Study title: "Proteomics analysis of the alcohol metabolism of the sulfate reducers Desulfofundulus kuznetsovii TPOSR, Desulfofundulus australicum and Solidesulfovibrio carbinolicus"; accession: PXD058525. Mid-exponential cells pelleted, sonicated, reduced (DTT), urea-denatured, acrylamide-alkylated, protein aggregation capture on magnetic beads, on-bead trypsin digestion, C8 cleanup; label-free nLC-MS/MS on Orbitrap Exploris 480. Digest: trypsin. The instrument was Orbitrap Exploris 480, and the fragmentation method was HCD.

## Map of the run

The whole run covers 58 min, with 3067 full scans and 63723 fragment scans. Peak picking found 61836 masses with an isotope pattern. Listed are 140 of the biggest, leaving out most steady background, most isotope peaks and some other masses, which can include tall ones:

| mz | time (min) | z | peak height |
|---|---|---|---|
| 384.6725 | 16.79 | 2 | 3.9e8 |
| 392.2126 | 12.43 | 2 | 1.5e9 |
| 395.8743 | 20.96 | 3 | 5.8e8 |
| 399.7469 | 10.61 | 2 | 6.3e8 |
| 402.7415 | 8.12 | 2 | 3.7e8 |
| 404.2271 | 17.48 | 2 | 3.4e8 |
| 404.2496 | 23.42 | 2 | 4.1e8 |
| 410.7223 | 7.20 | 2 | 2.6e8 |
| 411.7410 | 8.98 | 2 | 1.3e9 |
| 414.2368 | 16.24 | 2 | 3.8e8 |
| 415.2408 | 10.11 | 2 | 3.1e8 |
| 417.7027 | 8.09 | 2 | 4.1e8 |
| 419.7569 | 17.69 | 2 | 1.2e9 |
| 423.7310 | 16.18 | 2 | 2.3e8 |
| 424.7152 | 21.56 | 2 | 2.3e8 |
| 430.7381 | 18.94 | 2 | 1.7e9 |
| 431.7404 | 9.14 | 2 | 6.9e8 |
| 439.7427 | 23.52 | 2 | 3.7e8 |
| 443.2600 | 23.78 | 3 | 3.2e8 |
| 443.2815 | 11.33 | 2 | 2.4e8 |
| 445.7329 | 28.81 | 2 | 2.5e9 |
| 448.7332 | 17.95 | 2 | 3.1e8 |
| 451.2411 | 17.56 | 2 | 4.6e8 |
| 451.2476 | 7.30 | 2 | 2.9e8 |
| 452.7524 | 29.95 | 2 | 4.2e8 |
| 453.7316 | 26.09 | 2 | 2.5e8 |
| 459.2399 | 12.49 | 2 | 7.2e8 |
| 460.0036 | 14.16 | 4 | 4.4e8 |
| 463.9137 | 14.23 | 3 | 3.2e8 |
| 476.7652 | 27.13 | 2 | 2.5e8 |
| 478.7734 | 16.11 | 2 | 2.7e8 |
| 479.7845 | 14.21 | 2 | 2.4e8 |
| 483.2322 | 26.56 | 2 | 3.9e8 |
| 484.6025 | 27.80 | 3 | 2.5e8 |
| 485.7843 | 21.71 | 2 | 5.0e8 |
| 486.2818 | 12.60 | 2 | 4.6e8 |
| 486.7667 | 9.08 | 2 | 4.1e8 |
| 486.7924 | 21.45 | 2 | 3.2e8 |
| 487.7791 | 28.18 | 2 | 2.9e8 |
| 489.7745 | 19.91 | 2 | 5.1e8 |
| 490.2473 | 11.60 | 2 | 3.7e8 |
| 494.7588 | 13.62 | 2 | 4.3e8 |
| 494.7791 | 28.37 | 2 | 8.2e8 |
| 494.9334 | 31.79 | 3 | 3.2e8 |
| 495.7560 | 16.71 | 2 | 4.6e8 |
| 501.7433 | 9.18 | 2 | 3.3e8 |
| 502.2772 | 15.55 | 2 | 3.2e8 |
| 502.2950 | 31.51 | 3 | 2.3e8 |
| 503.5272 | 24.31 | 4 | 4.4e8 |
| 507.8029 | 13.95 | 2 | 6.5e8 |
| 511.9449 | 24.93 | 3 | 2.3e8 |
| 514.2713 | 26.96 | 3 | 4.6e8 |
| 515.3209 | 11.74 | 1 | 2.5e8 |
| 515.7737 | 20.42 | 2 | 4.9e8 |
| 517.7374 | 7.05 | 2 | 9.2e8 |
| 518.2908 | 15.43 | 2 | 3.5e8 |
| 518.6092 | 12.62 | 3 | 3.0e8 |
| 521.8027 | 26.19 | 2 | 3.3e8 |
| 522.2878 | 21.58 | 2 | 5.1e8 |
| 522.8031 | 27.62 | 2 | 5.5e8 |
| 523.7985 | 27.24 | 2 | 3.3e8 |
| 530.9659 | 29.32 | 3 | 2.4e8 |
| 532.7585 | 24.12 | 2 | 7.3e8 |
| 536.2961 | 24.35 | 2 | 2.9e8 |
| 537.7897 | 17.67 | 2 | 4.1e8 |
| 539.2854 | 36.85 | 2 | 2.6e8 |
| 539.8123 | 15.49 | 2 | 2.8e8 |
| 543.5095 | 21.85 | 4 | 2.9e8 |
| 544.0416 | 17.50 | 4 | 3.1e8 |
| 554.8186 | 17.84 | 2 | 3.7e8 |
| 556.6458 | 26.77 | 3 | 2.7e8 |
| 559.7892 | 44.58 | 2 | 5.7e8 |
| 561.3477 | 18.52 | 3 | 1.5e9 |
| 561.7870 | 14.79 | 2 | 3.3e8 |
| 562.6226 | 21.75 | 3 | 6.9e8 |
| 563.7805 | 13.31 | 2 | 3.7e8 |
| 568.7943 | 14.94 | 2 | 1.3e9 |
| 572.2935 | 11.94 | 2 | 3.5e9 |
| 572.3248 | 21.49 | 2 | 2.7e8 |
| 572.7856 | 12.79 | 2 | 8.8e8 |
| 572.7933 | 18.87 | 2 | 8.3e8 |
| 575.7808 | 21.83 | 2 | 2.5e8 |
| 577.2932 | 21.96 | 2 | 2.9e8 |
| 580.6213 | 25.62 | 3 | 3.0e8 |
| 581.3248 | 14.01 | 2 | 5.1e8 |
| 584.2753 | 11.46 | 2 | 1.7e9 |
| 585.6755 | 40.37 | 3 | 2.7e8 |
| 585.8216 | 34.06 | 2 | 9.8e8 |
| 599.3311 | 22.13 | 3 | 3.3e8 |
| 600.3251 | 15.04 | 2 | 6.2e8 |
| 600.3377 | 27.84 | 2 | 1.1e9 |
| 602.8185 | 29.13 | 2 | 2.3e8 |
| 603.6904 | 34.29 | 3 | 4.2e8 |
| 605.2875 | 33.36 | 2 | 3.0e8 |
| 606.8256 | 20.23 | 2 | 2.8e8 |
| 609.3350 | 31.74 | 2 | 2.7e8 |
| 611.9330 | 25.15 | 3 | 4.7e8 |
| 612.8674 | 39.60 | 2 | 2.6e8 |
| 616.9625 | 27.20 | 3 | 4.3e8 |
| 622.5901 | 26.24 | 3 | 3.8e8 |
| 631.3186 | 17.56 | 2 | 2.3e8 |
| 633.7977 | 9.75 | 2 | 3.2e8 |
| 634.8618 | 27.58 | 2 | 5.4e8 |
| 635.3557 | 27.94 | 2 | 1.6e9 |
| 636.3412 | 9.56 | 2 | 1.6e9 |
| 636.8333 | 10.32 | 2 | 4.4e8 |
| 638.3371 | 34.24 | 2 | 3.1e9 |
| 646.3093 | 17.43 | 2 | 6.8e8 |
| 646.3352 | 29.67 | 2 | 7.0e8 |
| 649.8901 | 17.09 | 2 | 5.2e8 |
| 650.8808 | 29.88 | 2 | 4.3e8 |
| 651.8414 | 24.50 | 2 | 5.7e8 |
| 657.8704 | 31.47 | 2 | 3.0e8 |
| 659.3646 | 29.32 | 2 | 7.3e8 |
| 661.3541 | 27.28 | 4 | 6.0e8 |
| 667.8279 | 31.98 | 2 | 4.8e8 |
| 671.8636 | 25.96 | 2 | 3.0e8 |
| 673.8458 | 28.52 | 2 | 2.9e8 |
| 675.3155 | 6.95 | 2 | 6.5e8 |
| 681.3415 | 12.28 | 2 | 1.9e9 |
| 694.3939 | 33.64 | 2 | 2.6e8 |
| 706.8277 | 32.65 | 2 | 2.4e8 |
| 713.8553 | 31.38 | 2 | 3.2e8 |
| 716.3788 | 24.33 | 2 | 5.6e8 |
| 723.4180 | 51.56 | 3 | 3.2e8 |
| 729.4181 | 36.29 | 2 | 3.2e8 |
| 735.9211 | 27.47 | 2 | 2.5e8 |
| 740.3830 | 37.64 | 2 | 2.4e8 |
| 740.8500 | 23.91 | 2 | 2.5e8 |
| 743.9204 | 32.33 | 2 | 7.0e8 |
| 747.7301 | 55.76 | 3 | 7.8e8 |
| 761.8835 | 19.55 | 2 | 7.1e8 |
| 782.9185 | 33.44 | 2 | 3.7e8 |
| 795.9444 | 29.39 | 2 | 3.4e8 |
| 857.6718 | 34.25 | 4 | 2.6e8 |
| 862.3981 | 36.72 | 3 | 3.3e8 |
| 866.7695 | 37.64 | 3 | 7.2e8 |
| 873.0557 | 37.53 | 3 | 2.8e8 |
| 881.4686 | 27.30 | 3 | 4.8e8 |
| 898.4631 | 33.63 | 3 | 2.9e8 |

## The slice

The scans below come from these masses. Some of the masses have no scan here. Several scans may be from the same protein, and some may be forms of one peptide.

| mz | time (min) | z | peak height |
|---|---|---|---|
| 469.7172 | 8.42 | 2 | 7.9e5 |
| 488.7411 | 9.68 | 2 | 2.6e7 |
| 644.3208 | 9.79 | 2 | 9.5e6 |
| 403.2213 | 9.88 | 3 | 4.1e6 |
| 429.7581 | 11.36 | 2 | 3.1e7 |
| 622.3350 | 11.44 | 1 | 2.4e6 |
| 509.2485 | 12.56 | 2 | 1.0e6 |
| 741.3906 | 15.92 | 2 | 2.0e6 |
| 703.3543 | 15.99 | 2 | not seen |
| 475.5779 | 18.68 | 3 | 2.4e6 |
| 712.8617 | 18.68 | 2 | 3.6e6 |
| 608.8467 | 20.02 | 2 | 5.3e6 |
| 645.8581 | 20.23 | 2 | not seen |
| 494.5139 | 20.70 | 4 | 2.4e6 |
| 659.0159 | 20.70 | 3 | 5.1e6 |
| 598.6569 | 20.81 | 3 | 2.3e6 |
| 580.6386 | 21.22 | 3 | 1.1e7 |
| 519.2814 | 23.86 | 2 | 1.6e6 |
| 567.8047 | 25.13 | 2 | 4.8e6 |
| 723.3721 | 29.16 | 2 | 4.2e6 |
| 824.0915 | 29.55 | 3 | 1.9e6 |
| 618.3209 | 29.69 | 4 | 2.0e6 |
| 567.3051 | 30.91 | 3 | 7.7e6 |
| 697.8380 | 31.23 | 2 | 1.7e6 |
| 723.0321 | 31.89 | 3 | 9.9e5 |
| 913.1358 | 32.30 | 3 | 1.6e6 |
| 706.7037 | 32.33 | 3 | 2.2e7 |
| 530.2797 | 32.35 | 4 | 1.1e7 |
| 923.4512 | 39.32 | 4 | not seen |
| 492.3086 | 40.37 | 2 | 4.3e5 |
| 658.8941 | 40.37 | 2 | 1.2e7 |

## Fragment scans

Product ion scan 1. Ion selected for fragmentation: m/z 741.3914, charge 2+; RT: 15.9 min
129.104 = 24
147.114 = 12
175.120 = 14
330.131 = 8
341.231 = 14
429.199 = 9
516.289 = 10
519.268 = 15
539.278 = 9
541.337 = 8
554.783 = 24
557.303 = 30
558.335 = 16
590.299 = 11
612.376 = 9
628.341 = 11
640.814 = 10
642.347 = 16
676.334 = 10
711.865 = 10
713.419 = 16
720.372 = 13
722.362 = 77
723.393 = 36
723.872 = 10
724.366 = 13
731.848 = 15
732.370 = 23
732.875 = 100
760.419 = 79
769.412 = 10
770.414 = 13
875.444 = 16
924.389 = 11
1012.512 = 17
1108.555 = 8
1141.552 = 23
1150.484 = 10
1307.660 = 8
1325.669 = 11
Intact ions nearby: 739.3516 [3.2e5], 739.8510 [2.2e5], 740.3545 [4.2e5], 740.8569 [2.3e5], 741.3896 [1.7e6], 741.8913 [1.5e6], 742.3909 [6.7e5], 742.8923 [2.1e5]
First choice: IAREHDMLAAAAGR
P(correct): 99%
Fragment assignments:
175.120,y1
341.231,b3
516.289,y6
519.268,b9^2
554.783,b10^2
590.299,b11^2
640.814,y12-NH3^2
676.334,y13-NH3^2
722.362,b6
732.370,prec-H2O^2
732.875,prec-NH3^2
760.419,y8
875.444,y9
1012.512,y10
1108.555,b10
1141.552,y11
1307.660,b13

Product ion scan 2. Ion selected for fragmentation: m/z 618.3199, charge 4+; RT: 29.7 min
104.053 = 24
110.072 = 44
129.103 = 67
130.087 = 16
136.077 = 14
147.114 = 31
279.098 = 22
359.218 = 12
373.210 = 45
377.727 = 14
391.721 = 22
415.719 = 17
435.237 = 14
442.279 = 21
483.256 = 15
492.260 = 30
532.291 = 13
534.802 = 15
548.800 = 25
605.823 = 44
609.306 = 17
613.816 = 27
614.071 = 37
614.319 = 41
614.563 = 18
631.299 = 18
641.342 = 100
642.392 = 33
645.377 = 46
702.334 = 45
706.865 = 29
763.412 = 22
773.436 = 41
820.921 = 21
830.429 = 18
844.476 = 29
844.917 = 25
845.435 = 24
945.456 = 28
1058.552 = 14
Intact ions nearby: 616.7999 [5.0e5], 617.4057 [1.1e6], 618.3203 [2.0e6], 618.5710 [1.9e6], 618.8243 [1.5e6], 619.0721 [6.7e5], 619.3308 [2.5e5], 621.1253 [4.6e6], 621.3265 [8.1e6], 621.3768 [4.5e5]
First choice: FRDIIHSNINAMLDKAEEPEK
P(correct): 99%
Fragment assignments:
104.053,immonium M
110.072,immonium H
129.103,y1-H2O
130.087,y1-NH3
147.114,y1
373.210,y3
391.721,b6^2
415.719,y7^2
435.237,b7^2
483.256,b8-H2O^2
492.260,b8^2
532.291,b4
548.800,b9^2
605.823,b10^2
609.306,y16^3
613.816,prec-H2O^4
614.071,prec-H2O^4 isotope
614.319,prec-H2O^4 2nd isotope
631.299,y5
641.342,b11^2
645.377,b5
702.334,y6
706.865,b12^2
763.412,b13^2
820.921,b14^2
830.429,y7
844.917,y15^2
945.456,y8
1058.552,y9

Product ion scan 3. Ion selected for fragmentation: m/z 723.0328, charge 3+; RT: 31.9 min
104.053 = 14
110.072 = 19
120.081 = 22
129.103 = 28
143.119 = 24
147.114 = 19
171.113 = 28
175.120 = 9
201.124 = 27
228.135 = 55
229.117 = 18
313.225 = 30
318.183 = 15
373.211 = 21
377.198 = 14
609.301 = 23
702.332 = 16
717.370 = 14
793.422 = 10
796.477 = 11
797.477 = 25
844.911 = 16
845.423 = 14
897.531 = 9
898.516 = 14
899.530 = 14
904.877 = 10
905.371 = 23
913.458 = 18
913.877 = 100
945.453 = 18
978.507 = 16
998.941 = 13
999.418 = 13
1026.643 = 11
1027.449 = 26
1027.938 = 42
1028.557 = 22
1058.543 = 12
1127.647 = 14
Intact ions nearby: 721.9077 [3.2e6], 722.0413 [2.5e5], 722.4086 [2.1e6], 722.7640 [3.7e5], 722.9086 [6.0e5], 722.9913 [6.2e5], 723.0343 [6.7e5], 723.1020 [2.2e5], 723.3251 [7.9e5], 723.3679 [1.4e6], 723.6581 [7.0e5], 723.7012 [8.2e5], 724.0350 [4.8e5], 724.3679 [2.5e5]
Relative to scan 2, this peptide measures about 303.17 Da lighter. The peaks in common include that scan's y1, y3, y6, y8, y9, y15^2 and y16^3. Moved by the same mass: scan 2's b4 to 229.117 (b2 here).
First choice: DIIHSNINAMLDKAEEPEK
P(correct): 99%
Fragment assignments:
104.053,immonium M
110.072,immonium H
129.103,y1-H2O
147.114,y1
201.124,a2
229.117,b2
373.211,y3
609.301,y16^3
702.332,y6
793.422,b7
844.911,y15^2
913.458,y16^2
945.453,y8
978.507,b9
1058.543,y9

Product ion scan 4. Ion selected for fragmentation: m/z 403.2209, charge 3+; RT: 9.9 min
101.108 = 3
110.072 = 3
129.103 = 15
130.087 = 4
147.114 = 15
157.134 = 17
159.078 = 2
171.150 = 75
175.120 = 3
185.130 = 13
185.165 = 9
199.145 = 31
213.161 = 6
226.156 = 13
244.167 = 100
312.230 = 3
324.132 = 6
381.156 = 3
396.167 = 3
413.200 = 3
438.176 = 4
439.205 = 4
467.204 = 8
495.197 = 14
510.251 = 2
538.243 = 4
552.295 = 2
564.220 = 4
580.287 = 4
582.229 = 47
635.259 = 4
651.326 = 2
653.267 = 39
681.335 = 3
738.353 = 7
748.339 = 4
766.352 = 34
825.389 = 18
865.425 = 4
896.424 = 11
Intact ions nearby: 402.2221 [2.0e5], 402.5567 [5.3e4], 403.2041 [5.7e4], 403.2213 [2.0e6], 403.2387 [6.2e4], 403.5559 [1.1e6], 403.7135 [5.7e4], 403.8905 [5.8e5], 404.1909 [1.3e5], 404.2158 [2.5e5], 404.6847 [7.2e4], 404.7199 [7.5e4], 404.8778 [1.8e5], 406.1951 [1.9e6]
First choice: VVLASGGGHADPK
P(correct): 99%
Fragment assignments:
101.108,immonium K
110.072,immonium H
129.103,y1-H2O
130.087,y1-NH3
147.114,y1
157.134,LA-CO internal
159.078,AS internal
171.150,a2
185.130,LA internal
185.165,VL-CO internal
199.145,b2
213.161,VL internal
226.156,y2-H2O
244.167,y2
312.230,b3
324.132,HAD internal
381.156,GHAD internal
413.200,y9^2
681.335,y7
738.353,y8
825.389,y9
896.424,y10

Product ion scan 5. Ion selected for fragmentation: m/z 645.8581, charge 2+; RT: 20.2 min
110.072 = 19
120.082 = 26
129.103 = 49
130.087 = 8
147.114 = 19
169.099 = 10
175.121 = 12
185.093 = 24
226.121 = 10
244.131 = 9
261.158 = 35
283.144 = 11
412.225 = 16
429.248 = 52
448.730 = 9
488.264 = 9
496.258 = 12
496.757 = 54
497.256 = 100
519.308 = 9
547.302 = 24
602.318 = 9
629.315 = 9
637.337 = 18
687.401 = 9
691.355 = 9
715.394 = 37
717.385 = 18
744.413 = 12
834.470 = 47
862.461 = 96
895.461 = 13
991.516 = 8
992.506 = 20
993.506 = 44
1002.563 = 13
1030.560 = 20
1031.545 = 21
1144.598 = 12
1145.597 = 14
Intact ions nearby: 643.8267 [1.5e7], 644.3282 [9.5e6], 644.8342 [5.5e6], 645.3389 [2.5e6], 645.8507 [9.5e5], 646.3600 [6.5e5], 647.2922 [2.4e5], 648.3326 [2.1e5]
First choice: RAGYVPAFPANK
P(correct): 90%
Fragment assignments:
120.082,immonium F
129.103,y1-H2O
130.087,y1-NH3
147.114,y1
169.099,PA internal
244.131,y2-NH3
261.158,y2
283.144,PAN internal
412.225,y4-NH3
429.248,y4
519.308,a5
547.302,b5
637.337,prec-NH3^2
687.401,a7
715.394,b7
744.413,y7
834.470,a8
862.461,b8
1002.563,a10
1030.560,b10
1144.598,b11
1145.597,b11 isotope

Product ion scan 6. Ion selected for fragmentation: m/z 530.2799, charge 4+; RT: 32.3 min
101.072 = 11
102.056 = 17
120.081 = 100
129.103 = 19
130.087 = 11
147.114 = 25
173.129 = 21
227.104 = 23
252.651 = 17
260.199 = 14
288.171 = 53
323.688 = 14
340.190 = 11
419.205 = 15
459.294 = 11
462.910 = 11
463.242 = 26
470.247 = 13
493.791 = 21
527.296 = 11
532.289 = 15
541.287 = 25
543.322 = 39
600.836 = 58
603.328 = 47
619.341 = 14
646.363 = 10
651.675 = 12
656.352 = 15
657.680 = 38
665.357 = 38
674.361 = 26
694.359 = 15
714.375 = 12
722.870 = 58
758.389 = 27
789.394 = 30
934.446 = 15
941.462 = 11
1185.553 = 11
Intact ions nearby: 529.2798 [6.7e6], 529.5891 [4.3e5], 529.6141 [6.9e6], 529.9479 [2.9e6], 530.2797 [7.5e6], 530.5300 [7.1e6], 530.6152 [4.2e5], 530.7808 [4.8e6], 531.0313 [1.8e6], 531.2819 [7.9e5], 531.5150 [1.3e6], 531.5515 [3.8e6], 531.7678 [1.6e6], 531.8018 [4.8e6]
First choice: FDRLAADEDVERELAQIK
P(correct): 99%
Fragment assignments:
101.072,immonium Q
102.056,immonium E
120.081,immonium F
129.103,y1-H2O
130.087,y1-NH3
147.114,y1
260.199,y2
419.205,b3
459.294,y4
493.791,y8^2
532.289,b4
543.322,y9^2
600.836,y10^2
603.328,b5
619.341,y16^3
656.352,b6-H2O
657.680,y17^3
665.357,y11^2
674.361,b6
722.870,y12^2
758.389,y13^2
789.394,b7

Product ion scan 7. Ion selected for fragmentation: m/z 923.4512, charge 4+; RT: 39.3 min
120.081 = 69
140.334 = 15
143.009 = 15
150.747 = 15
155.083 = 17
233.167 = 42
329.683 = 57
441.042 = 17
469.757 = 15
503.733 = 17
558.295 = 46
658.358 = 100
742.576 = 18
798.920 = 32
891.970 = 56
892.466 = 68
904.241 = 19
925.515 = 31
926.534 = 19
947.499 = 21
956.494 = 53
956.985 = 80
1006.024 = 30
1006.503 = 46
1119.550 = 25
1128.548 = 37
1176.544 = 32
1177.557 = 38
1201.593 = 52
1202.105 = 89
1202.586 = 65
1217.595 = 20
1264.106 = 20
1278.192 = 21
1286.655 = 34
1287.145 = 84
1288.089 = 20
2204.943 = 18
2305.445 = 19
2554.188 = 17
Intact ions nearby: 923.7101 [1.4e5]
First choice: FLENTDTNALGIFDEVEWNTDVNKPAAKPANEK
P(correct): 90%
Fragment assignments:
120.081,immonium F
233.167,a2
558.295,y5
798.920,y15^2
891.970,y16^2
892.466,y16^2 isotope
925.515,y9
947.499,y17-H2O^2
956.494,y17^2
1006.024,y18^2
1119.550,b10
1176.544,b11
1177.557,b11 isotope
1201.593,y21^2
1202.105,y21^2 isotope
1286.655,y23^2

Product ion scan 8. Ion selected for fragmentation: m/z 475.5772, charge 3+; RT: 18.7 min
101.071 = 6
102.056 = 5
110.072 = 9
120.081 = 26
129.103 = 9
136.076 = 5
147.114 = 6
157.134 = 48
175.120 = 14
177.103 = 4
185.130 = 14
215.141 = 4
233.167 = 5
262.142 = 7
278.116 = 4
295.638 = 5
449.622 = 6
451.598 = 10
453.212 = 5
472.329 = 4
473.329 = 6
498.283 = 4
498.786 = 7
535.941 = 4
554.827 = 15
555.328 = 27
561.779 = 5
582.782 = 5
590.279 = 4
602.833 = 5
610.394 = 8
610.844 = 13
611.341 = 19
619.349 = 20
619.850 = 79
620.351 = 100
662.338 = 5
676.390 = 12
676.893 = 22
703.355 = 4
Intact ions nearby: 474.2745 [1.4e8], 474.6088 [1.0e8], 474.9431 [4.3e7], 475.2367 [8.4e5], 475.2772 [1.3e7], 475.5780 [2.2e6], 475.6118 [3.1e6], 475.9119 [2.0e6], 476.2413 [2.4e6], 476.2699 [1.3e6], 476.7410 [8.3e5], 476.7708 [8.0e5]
First choice: FLKDMQEETGVK
P(correct): 90%
Fragment assignments:
101.071,immonium Q
102.056,immonium E
120.081,immonium F
129.103,y1-H2O
147.114,y1
233.167,a2
582.782,y10^2
590.279,b10^2
662.338,y6

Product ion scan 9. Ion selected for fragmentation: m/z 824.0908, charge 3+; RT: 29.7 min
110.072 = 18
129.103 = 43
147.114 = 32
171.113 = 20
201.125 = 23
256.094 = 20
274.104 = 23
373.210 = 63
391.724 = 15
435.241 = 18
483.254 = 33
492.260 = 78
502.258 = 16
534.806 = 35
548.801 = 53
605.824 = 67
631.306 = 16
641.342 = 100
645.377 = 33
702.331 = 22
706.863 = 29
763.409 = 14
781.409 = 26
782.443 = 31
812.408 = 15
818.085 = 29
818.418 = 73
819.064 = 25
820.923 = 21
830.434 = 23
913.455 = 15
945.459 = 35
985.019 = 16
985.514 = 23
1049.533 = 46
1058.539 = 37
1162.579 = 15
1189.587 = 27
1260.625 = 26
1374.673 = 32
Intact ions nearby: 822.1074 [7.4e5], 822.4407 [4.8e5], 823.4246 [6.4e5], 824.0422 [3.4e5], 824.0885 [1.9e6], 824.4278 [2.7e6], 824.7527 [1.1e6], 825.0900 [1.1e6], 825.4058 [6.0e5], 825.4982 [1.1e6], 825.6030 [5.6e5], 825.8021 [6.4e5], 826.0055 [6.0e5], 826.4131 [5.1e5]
Same neutral mass as scan 2, in a different charge state and at about the same time. The peaks in common include that scan's b14^2, y1, y3, y5, y6, y7, y8 and y9.
First choice: FRDIIHSNINAMLDKAEEPEK
P(correct): 99%
Fragment assignments:
110.072,immonium H
129.103,y1-H2O
147.114,y1
373.210,y3
391.724,b6^2
435.241,b7^2
483.254,b8-H2O^2
492.260,b8^2
502.258,y4
548.801,b9^2
605.824,b10^2
631.306,y5
641.342,b11^2
645.377,b5
702.331,y6
706.863,b12^2
763.409,b13^2
782.443,b6
812.408,y7-H2O
818.085,prec-H2O^3
818.418,prec-NH3^3
820.923,b14^2
830.434,y7
913.455,y16^2
945.459,y8
985.019,b17^2
985.514,b17^2 isotope
1049.533,b18^2
1058.539,y9
1162.579,b20^2
1189.587,y10
1260.625,y11
1374.673,y12

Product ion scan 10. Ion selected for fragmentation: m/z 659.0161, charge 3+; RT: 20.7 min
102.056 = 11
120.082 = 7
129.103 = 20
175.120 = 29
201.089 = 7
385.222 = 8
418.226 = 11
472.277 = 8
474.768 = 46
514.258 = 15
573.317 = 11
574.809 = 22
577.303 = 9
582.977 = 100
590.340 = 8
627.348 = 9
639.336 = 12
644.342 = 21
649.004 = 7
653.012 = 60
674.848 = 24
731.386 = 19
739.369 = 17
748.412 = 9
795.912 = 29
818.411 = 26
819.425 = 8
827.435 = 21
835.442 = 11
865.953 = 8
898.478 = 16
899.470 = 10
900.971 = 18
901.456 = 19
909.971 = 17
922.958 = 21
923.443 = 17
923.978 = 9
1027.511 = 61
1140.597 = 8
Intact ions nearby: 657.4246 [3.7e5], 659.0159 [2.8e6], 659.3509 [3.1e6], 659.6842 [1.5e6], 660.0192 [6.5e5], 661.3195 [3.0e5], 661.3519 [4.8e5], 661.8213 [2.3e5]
First choice: IDRLEAEAELSGTTASRR
P(correct): 99%
Fragment assignments:
102.056,immonium E
175.120,y1
201.089,EA internal
385.222,b3
418.226,y8^2
474.768,y9^2
514.258,b9^2
573.317,y5-NH3
574.809,y11^2
582.977,y16^3
590.340,y5
627.348,b5
639.336,y12^2
653.012,prec-H2O^3
674.848,y13^2
731.386,y7-NH3
739.369,y14^2
748.412,y7
795.912,y15^2
818.411,y8-NH3
827.435,b7
835.442,y8
898.478,b8
900.971,b17^2
922.958,y17-NH3^2
1027.511,b9
1140.597,b10

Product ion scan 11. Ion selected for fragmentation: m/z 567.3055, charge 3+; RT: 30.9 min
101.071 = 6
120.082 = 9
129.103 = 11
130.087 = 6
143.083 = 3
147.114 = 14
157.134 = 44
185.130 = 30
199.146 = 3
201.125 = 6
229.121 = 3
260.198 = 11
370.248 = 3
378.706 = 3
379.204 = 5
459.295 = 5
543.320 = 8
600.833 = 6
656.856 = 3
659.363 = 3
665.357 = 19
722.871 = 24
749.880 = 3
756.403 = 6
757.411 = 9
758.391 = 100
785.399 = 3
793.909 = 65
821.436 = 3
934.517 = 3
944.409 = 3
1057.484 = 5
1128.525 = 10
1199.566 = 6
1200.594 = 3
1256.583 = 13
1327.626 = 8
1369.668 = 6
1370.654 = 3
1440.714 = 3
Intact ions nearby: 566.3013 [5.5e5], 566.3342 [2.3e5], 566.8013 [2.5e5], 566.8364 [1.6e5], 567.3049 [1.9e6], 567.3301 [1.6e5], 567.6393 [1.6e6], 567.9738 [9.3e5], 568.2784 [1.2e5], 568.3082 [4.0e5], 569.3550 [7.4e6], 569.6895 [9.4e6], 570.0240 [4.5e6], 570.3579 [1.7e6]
Relative to scan 6, this peptide measures about 418.20 Da lighter. Recurring here: scan 6's y1, y2, y4, y9^2, y10^2, y11^2, y12^2 and y13^2. Moved by the same mass: scan 6's b5 to 185.130 (b2 here).
First choice: LAADEDVERELAQIK
P(correct): 99%
Fragment assignments:
101.071,immonium Q
129.103,y1-H2O
130.087,y1-NH3
143.083,AA internal
147.114,y1
157.134,a2
185.130,b2
201.125,VE-CO internal
229.121,VE internal
260.198,y2
370.248,y3-H2O
459.295,y4
543.320,y9^2
600.833,y10^2
665.357,y11^2
722.871,y12^2
749.880,y13-NH3^2
758.391,y13^2
785.399,y14-NH3^2
793.909,y14^2
1128.525,b10
1440.714,b13

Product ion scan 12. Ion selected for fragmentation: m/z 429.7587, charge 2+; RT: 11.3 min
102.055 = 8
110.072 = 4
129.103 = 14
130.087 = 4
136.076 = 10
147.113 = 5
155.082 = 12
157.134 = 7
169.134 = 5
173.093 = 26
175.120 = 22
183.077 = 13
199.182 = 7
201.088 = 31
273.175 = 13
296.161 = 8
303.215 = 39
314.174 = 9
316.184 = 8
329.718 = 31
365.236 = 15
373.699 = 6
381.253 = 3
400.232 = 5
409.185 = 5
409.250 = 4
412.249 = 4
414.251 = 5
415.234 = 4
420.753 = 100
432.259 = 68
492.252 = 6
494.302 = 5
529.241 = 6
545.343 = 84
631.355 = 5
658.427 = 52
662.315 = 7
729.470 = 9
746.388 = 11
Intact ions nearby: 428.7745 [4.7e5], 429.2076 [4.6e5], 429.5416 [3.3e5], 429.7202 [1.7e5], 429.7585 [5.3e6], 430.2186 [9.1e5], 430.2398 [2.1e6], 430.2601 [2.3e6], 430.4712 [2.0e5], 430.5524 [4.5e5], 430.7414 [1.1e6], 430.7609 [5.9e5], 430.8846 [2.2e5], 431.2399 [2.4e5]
First choice: EALLEKR
P(correct): 95%
Fragment assignments:
102.055,a1
173.093,a2
175.120,y1
183.077,b2-H2O
201.088,b2
273.175,y4^2
296.161,b3-H2O
303.215,y2
314.174,b3
329.718,y5^2
365.236,y6^2
409.250,b4-H2O
414.251,y3-H2O
415.234,y3-NH3
420.753,prec-H2O^2
432.259,y3
545.343,y4
658.427,y5
729.470,y6
Looks chimeric with: IDHYLAK (2+), giving y1 147.113, y4 494.302, b4 529.241, y5 631.355, y6 746.388

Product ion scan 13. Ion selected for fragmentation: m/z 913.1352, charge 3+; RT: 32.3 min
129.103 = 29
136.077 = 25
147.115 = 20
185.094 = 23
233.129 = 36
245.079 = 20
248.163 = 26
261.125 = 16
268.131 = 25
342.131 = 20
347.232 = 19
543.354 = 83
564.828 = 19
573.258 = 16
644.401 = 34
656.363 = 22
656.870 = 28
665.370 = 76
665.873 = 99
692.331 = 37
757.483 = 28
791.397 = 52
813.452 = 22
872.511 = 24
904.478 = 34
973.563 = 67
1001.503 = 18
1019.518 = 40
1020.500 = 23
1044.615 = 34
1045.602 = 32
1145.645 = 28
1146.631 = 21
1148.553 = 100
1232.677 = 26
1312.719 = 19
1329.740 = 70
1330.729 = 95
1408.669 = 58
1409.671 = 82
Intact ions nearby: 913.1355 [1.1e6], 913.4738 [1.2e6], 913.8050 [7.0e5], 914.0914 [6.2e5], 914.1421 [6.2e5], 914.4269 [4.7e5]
First choice: KDGYEVVLDEPYPSTATDLTPVVTK
P(correct): 99%
Fragment assignments:
129.103,y1-H2O
136.077,immonium Y
147.115,y1
185.094,PS internal
233.129,PY-CO internal
245.079,DE internal
248.163,y2
261.125,PY internal
342.131,DEP internal
347.232,y3
543.354,y5
573.258,PSTATD internal
644.401,y6
656.363,y13-H2O^2
656.870,y13-H2O^2 isotope
665.370,y13^2
665.873,y13^2 isotope
692.331,b6
757.483,y7
791.397,b7
872.511,y8
904.478,b8
973.563,y9
1001.503,b9-H2O
1019.518,b9
1145.645,y11
1148.553,b10
1232.677,y12
1312.719,y13-NH3
1329.740,y13
1408.669,b12
1409.671,b12 isotope

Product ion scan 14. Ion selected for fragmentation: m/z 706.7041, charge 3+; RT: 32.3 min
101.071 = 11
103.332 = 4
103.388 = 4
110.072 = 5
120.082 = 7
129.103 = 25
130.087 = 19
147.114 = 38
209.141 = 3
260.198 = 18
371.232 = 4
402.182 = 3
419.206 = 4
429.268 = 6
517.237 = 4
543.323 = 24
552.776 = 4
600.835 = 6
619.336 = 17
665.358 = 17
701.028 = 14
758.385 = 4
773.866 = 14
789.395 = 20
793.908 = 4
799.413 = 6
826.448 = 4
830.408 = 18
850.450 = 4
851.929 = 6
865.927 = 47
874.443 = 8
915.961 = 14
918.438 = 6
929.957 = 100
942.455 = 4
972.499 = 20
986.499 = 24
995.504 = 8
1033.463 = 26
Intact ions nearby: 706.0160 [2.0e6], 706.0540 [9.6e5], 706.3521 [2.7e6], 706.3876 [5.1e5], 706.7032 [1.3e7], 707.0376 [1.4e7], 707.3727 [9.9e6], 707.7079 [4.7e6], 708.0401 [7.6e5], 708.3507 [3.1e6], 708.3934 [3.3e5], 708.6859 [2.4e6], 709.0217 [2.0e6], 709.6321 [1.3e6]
Same neutral mass as scan 6, at another charge and at about the same time. Shared peaks include scan 6's b7, y1, y2, y9^2, y10^2, y11^2, y13^2 and y16^3.
First choice: FDRLAADEDVERELAQIK
P(correct): 99%
Fragment assignments:
101.071,immonium Q
120.082,immonium F
129.103,y1-H2O
130.087,y1-NH3
147.114,y1
260.198,y2
371.232,y3-NH3
402.182,b3-NH3
419.206,b3
429.268,y7^2
517.237,b9^2
543.323,y9^2
600.835,y10^2
619.336,y16^3
665.358,y11^2
701.028,prec-NH3^3
758.385,y13^2
773.866,b13^2
789.395,b7
793.908,y14^2
830.408,b14^2
850.450,y15^2
865.927,b15^2
918.438,b8
929.957,b16^2
986.499,b17^2
1033.463,b9

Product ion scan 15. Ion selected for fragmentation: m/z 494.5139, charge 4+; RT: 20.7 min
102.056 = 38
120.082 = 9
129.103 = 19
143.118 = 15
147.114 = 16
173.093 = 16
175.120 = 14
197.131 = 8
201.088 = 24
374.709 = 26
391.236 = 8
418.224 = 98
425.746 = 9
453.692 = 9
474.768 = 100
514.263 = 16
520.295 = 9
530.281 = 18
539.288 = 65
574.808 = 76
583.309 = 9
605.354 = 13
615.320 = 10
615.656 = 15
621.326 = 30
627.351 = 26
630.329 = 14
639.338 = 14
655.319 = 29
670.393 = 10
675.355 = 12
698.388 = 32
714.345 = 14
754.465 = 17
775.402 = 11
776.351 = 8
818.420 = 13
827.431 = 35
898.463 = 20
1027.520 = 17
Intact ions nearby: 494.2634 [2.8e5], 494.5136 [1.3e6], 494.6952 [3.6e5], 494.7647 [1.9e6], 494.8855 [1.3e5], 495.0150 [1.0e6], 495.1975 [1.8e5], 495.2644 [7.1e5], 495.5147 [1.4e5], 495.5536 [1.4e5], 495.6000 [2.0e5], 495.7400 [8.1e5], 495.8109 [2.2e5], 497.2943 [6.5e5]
The same neutral mass as scan 10, at another charge and at about the same time. Recurring here: scan 10's b7, b8, b9, b9^2, y1, y8^2, y9^2 and y11^2.
First choice: IDRLEAEAELSGTTASRR
P(correct): 99%
Fragment assignments:
102.056,immonium E
173.093,TA internal
175.120,y1
201.088,EA internal
374.709,y7^2
418.224,y8^2
474.768,y9^2
514.263,b9^2
530.281,y10-H2O^2
539.288,y10^2
574.808,y11^2
621.326,y17^3
627.351,b5
630.329,y12-H2O^2
670.393,a6
698.388,b6
818.420,y8-NH3
827.431,b7
898.463,b8
1027.520,b9

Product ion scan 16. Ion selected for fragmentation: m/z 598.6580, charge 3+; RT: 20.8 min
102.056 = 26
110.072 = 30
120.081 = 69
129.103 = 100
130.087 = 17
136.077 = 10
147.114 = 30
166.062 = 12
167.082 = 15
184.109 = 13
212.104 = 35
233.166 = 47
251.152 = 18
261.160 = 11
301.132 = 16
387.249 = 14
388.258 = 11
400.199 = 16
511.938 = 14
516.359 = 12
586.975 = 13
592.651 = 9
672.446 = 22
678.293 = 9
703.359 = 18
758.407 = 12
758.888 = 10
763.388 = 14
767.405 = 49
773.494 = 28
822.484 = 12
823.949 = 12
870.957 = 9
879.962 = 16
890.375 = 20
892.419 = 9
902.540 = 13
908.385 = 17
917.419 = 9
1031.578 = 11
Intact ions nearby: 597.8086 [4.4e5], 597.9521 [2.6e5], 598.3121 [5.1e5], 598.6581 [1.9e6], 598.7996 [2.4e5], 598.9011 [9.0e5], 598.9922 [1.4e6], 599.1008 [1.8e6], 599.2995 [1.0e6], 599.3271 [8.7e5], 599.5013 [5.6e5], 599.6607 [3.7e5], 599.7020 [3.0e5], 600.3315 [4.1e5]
Against scan 8, the neutral mass is about 369.24 Da heavier. Recurring here: scan 8's y1. Shifted by that mass, divided by the ion's charge: scan 8's y6 to 1031.578 (y9 here), y10^2 to 767.405 (y13^2 here).
First choice: FLKDMQEETGVKLQK
P(correct): 99%
Fragment assignments:
102.056,immonium E
120.081,immonium F
129.103,y1-H2O
130.087,y1-NH3
147.114,y1
233.166,a2
261.160,b2
387.249,y7^2
388.258,y3
511.938,y13^3
516.359,y4
592.651,prec-H2O^3
672.446,y6
703.359,y12^2
758.407,y13-H2O^2
758.888,y13-NH3^2
763.388,b6
767.405,y13^2
773.494,y7
823.949,y14^2
892.419,b7
902.540,y8
1031.578,y9

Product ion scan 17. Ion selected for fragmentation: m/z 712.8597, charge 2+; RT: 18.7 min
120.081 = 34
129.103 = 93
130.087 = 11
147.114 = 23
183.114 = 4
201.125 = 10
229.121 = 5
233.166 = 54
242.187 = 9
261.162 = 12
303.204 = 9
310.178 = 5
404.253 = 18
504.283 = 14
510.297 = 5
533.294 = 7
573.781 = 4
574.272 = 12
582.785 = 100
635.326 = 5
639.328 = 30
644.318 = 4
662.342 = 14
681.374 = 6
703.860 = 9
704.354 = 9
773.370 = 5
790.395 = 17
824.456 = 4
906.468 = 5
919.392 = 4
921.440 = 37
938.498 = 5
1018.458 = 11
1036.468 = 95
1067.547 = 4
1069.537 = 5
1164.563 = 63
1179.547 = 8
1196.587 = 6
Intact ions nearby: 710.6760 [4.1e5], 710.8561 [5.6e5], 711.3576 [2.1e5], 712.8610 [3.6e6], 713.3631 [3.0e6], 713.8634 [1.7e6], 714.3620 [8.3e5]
The same neutral mass as scan 8, in a different charge state and at about the same time. Shared peaks include scan 8's y1, y6 and y10^2.
First choice: FLKDMQEETGVK
P(correct): 99%
Fragment assignments:
120.081,immonium F
129.103,y1-H2O
130.087,y1-NH3
147.114,y1
233.166,a2
242.187,LK internal
261.162,b2
303.204,y3
404.253,y4
504.283,b4
533.294,y5
573.781,y10-H2O^2
574.272,y10-NH3^2
582.785,y10^2
635.326,b5
639.328,y11^2
662.342,y6
703.860,prec-H2O^2
704.354,prec-NH3^2
773.370,y7-NH3
790.395,y7
921.440,y8
1018.458,y9-H2O
1036.468,y9
1164.563,y10
1179.547,b10

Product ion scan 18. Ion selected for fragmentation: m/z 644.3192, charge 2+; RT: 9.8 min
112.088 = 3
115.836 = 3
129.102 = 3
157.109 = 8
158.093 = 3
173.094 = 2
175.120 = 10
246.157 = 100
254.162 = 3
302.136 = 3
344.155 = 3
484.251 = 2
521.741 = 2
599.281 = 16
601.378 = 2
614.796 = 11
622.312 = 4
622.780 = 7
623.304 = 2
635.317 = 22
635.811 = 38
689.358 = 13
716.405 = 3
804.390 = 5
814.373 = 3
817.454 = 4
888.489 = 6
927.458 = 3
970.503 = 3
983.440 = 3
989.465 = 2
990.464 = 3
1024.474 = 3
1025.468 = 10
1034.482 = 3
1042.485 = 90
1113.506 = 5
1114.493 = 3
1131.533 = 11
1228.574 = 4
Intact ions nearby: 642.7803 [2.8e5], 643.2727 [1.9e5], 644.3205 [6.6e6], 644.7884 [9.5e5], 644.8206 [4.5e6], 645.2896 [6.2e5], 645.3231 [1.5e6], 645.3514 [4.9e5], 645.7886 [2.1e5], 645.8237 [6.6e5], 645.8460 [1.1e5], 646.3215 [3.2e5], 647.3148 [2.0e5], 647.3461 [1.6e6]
First choice: RPTEDQSLDAR
P(correct): 99%
Fragment assignments:
112.088,immonium R-NH3
157.109,y1-H2O
158.093,y1-NH3
175.120,y1
246.157,y2
254.162,b2
344.155,y3-NH3
484.251,b4
521.741,b9^2
599.281,b5
635.317,prec-H2O^2
635.811,prec-NH3^2
689.358,y6
804.390,y7
814.373,b7
927.458,b8
1024.474,b9-H2O
1034.482,y9
1042.485,b9
1131.533,y10

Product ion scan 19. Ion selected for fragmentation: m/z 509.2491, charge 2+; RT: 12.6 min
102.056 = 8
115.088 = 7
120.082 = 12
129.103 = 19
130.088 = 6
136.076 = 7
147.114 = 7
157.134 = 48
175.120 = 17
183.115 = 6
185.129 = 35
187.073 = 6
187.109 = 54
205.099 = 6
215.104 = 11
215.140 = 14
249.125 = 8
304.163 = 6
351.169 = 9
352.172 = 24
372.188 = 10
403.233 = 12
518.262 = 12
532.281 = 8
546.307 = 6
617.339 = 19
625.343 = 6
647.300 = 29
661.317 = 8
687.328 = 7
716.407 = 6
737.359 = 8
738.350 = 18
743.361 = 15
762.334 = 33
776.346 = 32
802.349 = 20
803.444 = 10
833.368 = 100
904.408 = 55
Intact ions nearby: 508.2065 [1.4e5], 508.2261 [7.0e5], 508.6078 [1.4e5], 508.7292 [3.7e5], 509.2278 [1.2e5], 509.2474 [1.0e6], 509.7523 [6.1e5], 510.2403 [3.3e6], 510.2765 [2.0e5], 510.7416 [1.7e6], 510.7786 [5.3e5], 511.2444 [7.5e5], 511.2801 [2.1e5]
First choice: LAADEDVER
P(correct): 99%
Fragment assignments:
102.056,immonium E
157.134,a2
175.120,y1
185.129,b2
187.073,AD internal
187.109,DV-CO internal
215.104,DV internal
304.163,y2
403.233,y3
518.262,y4
647.300,y5
762.334,y6
833.368,y7
904.408,y8

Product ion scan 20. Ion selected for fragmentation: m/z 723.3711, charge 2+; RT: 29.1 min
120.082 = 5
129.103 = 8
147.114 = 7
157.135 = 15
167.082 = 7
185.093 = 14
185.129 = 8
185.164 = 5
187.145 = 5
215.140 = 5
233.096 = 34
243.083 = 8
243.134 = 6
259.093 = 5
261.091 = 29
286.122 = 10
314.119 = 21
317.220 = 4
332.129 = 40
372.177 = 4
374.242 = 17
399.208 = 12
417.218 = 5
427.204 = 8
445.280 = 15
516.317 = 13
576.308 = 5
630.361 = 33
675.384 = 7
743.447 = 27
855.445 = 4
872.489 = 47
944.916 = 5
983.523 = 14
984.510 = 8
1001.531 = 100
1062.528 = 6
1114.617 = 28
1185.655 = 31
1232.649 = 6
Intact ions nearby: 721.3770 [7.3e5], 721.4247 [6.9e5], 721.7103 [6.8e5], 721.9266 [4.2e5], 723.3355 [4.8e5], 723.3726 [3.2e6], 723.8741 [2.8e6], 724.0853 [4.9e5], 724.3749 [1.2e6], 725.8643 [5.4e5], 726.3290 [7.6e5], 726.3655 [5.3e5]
First choice: EMAIEEINAAGGIK
P(correct): 99%
Fragment assignments:
129.103,y1-H2O
147.114,y1
157.135,AI-CO internal
185.129,AI internal
215.140,IE-CO internal
233.096,a2
243.083,b2-H2O
243.134,IE internal
259.093,EE internal
261.091,b2
314.119,b3-H2O
317.220,y3
332.129,b3
372.177,IEE internal
374.242,y4
427.204,b4-H2O
445.280,y5
516.317,y6
630.361,y7
743.447,y8
872.489,y9
983.523,y10-H2O
984.510,y10-NH3
1001.531,y10
1114.617,y11
1185.655,y12

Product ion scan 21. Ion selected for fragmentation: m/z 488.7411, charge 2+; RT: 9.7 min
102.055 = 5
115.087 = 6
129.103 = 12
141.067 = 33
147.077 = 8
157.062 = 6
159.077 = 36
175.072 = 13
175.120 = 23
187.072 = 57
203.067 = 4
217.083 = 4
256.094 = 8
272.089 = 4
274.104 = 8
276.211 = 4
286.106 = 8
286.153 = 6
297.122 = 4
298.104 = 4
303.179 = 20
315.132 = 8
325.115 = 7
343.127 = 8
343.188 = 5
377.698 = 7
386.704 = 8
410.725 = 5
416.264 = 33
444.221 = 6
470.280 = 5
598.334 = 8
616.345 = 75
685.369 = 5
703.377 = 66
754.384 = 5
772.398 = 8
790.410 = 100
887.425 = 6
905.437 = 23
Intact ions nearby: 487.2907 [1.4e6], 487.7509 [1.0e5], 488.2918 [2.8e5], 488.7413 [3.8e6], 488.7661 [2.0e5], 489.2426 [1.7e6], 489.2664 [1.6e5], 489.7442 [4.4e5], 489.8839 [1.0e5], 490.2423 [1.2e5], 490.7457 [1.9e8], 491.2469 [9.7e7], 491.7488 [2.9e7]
First choice: ADSSEALQR
P(correct): 99%
Fragment assignments:
102.055,immonium E
147.077,SS-CO internal
157.062,SS-H2O internal
159.077,a2
175.072,SS internal
175.120,y1
187.072,b2
203.067,DS internal
217.083,SE internal
256.094,b3-H2O
274.104,b3
286.153,y2-NH3
303.179,y2
343.127,b4-H2O
343.188,y6-H2O^2
386.704,y7-H2O^2
416.264,y3
444.221,y8-H2O^2
470.280,y4-NH3
598.334,y5-H2O
616.345,y5
685.369,y6-H2O
703.377,y6
772.398,y7-H2O
790.410,y7
887.425,y8-H2O
905.437,y8

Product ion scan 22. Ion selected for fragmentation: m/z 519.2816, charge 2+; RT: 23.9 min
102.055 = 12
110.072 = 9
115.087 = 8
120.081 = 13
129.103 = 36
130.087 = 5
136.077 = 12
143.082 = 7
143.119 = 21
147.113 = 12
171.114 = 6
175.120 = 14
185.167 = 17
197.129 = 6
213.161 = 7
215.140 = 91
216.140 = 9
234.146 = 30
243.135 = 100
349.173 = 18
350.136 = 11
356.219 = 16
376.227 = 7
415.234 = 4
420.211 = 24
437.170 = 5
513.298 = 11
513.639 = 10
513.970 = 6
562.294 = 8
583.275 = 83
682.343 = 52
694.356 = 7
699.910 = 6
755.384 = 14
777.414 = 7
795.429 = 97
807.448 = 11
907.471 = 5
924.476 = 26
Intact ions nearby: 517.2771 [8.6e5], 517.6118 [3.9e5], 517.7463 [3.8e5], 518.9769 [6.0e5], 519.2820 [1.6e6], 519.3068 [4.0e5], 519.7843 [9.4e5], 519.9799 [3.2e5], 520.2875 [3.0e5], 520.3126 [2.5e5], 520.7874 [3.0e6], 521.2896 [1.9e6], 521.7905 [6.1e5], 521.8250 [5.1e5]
First choice: LELVYADSK
P(correct): 99%
Fragment assignments:
102.055,immonium E
129.103,y1-H2O
130.087,y1-NH3
136.077,immonium Y
147.113,y1
185.167,LV-CO internal
213.161,LV internal
215.140,a2
234.146,y2
243.135,b2
349.173,y3
350.136,YAD internal
356.219,b3
376.227,LVY internal
420.211,y4
437.170,YADS internal
583.275,y5
682.343,y6
777.414,y7-H2O
795.429,y7
924.476,y8

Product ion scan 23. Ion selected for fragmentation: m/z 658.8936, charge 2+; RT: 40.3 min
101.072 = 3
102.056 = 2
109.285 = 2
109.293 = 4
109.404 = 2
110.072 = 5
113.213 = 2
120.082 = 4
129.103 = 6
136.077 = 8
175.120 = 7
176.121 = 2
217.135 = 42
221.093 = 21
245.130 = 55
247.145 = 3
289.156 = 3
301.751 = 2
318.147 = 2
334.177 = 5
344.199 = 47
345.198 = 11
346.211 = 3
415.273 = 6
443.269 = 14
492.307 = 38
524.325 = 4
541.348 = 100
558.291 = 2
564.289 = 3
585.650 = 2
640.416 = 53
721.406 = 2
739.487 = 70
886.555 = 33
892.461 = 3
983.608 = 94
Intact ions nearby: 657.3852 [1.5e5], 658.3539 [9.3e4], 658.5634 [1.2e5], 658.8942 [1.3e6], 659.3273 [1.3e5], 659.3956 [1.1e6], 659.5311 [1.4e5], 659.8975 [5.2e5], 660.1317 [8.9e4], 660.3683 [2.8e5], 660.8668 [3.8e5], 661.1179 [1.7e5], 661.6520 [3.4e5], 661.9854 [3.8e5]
First choice: YGIPFVVPVAVR
P(correct): 99%
Fragment assignments:
120.082,immonium F
136.077,immonium Y
175.120,y1
217.135,PF-CO internal
221.093,b2
245.130,PF internal
247.145,FV internal
334.177,b3
344.199,PFV internal
346.211,FVV internal
443.269,PFVV internal
492.307,y9^2
524.325,y5-NH3
541.348,y5
640.416,y6
739.487,y7
886.555,y8
983.608,y9

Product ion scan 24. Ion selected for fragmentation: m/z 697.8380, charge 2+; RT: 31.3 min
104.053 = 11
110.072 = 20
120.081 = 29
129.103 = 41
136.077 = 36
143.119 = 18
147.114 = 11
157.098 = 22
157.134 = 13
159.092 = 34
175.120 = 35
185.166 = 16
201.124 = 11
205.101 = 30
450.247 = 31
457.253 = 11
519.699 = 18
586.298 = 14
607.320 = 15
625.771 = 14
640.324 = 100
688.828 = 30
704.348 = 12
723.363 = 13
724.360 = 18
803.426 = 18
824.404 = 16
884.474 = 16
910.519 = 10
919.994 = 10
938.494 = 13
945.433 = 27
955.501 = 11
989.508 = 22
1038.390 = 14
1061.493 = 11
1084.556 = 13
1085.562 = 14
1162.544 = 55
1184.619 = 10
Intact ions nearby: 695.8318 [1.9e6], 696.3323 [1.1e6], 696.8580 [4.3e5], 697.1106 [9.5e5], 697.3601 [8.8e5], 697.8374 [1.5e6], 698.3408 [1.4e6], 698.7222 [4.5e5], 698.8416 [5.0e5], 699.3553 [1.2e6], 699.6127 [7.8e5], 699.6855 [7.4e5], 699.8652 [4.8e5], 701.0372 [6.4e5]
First choice: DSWWVRDQFR
P(correct): 40%
Fragment assignments:
120.081,immonium F
159.092,immonium W
175.120,y1
450.247,y3
640.324,y9^2
688.828,prec-H2O^2
704.348,y5-NH3
803.426,y6-NH3
945.433,b7
989.508,y7-NH3
Looks chimeric with: QAVQKGEPEDGYVSIVFLTHEAPNR (4+), giving y4 457.253, y5 586.298, y7 824.404, y9 1084.556

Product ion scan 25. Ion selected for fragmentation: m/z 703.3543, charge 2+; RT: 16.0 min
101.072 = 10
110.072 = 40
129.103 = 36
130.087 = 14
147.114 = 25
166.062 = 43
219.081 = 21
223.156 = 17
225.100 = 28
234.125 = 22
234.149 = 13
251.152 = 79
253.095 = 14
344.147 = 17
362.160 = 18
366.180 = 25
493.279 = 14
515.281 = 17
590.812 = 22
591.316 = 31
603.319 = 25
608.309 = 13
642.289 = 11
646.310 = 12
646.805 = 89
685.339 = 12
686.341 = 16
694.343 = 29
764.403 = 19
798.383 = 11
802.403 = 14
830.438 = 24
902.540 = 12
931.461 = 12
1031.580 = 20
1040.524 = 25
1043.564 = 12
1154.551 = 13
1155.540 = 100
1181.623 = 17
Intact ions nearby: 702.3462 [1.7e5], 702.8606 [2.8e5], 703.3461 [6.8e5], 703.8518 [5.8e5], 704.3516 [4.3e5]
Compared with scan 16, this peptide measures about 388.26 Da lighter. The peaks in common include that scan's y1, y8 and y9.
First choice: DMQEETGVKLQK
P(correct): 90%
Fragment assignments:
101.072,immonium Q
129.103,y1-H2O
130.087,y1-NH3
147.114,y1
219.081,a2
694.343,prec-H2O^2
902.540,y8
1031.580,y9

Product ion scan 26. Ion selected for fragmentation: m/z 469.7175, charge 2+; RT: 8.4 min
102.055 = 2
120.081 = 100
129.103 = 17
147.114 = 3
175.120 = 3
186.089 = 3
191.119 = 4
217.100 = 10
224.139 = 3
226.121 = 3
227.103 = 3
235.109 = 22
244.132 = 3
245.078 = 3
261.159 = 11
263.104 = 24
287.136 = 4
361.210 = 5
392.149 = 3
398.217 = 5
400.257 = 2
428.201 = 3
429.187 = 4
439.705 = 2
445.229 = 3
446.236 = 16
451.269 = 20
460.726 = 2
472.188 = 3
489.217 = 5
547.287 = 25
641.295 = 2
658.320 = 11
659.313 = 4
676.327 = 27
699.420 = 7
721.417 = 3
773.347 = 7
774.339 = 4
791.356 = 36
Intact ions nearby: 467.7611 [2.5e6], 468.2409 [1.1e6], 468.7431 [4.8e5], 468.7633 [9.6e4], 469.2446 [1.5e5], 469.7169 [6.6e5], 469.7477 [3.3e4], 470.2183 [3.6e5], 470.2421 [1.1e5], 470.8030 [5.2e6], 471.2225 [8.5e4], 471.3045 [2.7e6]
First choice: FDETGQNK
P(correct): 99%
Fragment assignments:
102.055,immonium E
120.081,immonium F
129.103,y1-H2O
147.114,y1
186.089,GQ internal
235.109,a2
244.132,y2-NH3
245.078,DE internal
261.159,y2
263.104,b2
287.136,TGQ internal
392.149,b3
446.236,y4
547.287,y5
658.320,y6-H2O
659.313,y6-NH3
676.327,y6
773.347,y7-H2O
774.339,y7-NH3
791.356,y7

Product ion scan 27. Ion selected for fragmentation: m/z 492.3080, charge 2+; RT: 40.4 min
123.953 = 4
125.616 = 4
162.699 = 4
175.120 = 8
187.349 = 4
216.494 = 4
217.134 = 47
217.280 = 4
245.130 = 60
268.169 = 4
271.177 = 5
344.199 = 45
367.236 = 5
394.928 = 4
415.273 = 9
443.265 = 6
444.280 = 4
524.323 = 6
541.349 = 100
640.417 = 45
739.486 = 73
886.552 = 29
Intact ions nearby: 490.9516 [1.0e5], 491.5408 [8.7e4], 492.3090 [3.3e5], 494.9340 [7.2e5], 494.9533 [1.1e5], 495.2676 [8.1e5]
Relative to scan 23, this peptide measures about 333.17 Da lighter. The two peak together, so the shorter may have broken off the longer in the ion source. Recurring here: scan 23's y1, y5, y6, y7 and y8.
First choice: PFVVPVAVR
P(correct): 99%
Fragment assignments:
175.120,y1
217.134,a2
245.130,b2
268.169,PVA internal
271.177,y5^2
344.199,b3
367.236,VPVA internal
415.273,a4
443.265,b4
524.323,y5-NH3
541.349,y5
640.417,y6
739.486,y7
886.552,y8

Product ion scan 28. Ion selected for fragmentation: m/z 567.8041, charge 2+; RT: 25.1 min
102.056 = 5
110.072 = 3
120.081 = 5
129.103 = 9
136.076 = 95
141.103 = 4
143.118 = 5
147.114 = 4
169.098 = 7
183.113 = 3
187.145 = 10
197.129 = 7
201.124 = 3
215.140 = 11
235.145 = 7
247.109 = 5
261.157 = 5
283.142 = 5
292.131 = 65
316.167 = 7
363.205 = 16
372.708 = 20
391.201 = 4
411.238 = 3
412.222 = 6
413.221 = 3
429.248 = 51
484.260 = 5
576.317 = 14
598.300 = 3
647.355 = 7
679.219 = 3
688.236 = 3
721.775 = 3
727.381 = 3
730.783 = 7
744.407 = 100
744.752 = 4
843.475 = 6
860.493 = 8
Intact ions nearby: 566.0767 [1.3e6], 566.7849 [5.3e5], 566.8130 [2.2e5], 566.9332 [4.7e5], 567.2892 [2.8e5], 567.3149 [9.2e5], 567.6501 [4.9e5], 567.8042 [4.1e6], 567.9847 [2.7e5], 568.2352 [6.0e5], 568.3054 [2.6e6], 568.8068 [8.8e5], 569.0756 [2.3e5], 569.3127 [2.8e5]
Compared with scan 5, this peptide measures about 156.11 Da lighter. Recurring here: scan 5's y1, y2, y4 and y7. Moved by the same mass: scan 5's b5 to 391.201 (b4 here).
First choice: AGYVPAFPANK
P(correct): 99%
Fragment assignments:
120.081,immonium F
129.103,y1-H2O
136.076,immonium Y
141.103,PA-CO internal
147.114,y1
169.098,PA internal
197.129,VP internal
261.157,y2
283.142,PAN internal
292.131,b3
316.167,PAF internal
363.205,a4
372.708,y7^2
391.201,b4
411.238,y4-H2O
412.222,y4-NH3
413.221,PAFP internal
429.248,y4
484.260,PAFPA internal
576.317,y5
598.300,PAFPAN internal
647.355,y6
727.381,y7-NH3
744.407,y7
843.475,y8

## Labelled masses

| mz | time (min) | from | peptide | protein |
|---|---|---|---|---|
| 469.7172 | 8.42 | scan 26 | FDETGQNK | ABC transporter substrate-binding protein (A0A4P6HKE9) |
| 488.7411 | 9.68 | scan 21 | ADSSEALQR | Phage shock protein A (A0A4P6HHU5) |
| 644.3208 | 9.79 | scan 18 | RPTEDQSLDAR | Phage shock protein A (A0A4P6HHU5) |
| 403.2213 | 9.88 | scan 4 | VVLASGGGHADPK | ABC transporter substrate-binding protein (A0A4P6HKE9) |
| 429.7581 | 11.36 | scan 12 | EALLEKR | Phage shock protein A (A0A4P6HHU5) |
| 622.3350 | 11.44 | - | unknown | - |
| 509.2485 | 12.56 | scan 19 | LAADEDVER | Phage shock protein A (A0A4P6HHU5) |
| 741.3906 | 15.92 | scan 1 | IAREHDMLAAAAGR | Phage shock protein A (A0A4P6HHU5) |
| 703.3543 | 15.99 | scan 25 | DMQEETGVKLQK | ABC transporter substrate-binding protein (A0A4P6HKE9) |
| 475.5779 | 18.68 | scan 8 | FLKDMQEETGVK | ABC transporter substrate-binding protein (A0A4P6HKE9) |
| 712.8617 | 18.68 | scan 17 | FLKDMQEETGVK | ABC transporter substrate-binding protein (A0A4P6HKE9) |
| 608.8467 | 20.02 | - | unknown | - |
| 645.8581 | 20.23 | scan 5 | RAGYVPAFPANK | ABC transporter substrate-binding protein (A0A4P6HKE9) |
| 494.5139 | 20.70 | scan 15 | IDRLEAEAELSGTTASRR | Phage shock protein A (A0A4P6HHU5) |
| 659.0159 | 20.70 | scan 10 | IDRLEAEAELSGTTASRR | Phage shock protein A (A0A4P6HHU5) |
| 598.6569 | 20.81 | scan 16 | FLKDMQEETGVKLQK | ABC transporter substrate-binding protein (A0A4P6HKE9) |
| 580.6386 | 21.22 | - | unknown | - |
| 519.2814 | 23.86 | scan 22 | LELVYADSK | ABC transporter substrate-binding protein (A0A4P6HKE9) |
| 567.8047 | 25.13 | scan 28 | AGYVPAFPANK | ABC transporter substrate-binding protein (A0A4P6HKE9) |
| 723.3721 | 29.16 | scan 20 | EMAIEEINAAGGIK | ABC transporter substrate-binding protein (A0A4P6HKE9) |
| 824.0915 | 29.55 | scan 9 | FRDIIHSNINAMLDKAEEPEK | Phage shock protein A (A0A4P6HHU5) |
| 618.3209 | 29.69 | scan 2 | FRDIIHSNINAMLDKAEEPEK | Phage shock protein A (A0A4P6HHU5) |
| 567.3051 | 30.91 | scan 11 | LAADEDVERELAQIK | Phage shock protein A (A0A4P6HHU5) |
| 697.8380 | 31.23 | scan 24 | DSWWVRDQFR (only a guess) | ABC transporter substrate-binding protein (A0A4P6HKE9), if the peptide is right |
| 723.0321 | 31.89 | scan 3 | DIIHSNINAMLDKAEEPEK | Phage shock protein A (A0A4P6HHU5) |
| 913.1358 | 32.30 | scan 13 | KDGYEVVLDEPYPSTATDLTPVVTK | ABC transporter substrate-binding protein (A0A4P6HKE9) |
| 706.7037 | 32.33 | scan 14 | FDRLAADEDVERELAQIK | Phage shock protein A (A0A4P6HHU5) |
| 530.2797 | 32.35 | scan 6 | FDRLAADEDVERELAQIK | Phage shock protein A (A0A4P6HHU5) |
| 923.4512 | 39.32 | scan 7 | FLENTDTNALGIFDEVEWNTDVNKPAAKPANEK | ABC transporter substrate-binding protein (A0A4P6HKE9) |
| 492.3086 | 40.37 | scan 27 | PFVVPVAVR | ABC transporter substrate-binding protein (A0A4P6HKE9) |
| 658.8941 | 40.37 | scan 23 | YGIPFVVPVAVR | ABC transporter substrate-binding protein (A0A4P6HKE9) |

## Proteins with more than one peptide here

- Scans 1, 2, 3, 6, 9, 10, 11, 12, 14, 15, 18, 19 and 21: 10 peptides of Phage shock protein A (C3Y92_03495, A0A4P6HHU5, Solidesulfovibrio carbinolicus). These scans cover residues 7-27, 57-70, 89-95, 159-167 and 175-221 of its 226 residues.
- Scans 4, 5, 7, 8, 13, 16, 17, 20, 22, 23, 25, 26, 27 and 28: 13 peptides of ABC transporter substrate-binding protein (C3Y92_10905, A0A4P6HKE9, Solidesulfovibrio carbinolicus). These scans cover residues 58-71, 78-86, 127-138, 166-180, 204-228, 262-307, 369-376 and 404-415 of its 415 residues. Scan 24 may belong here too.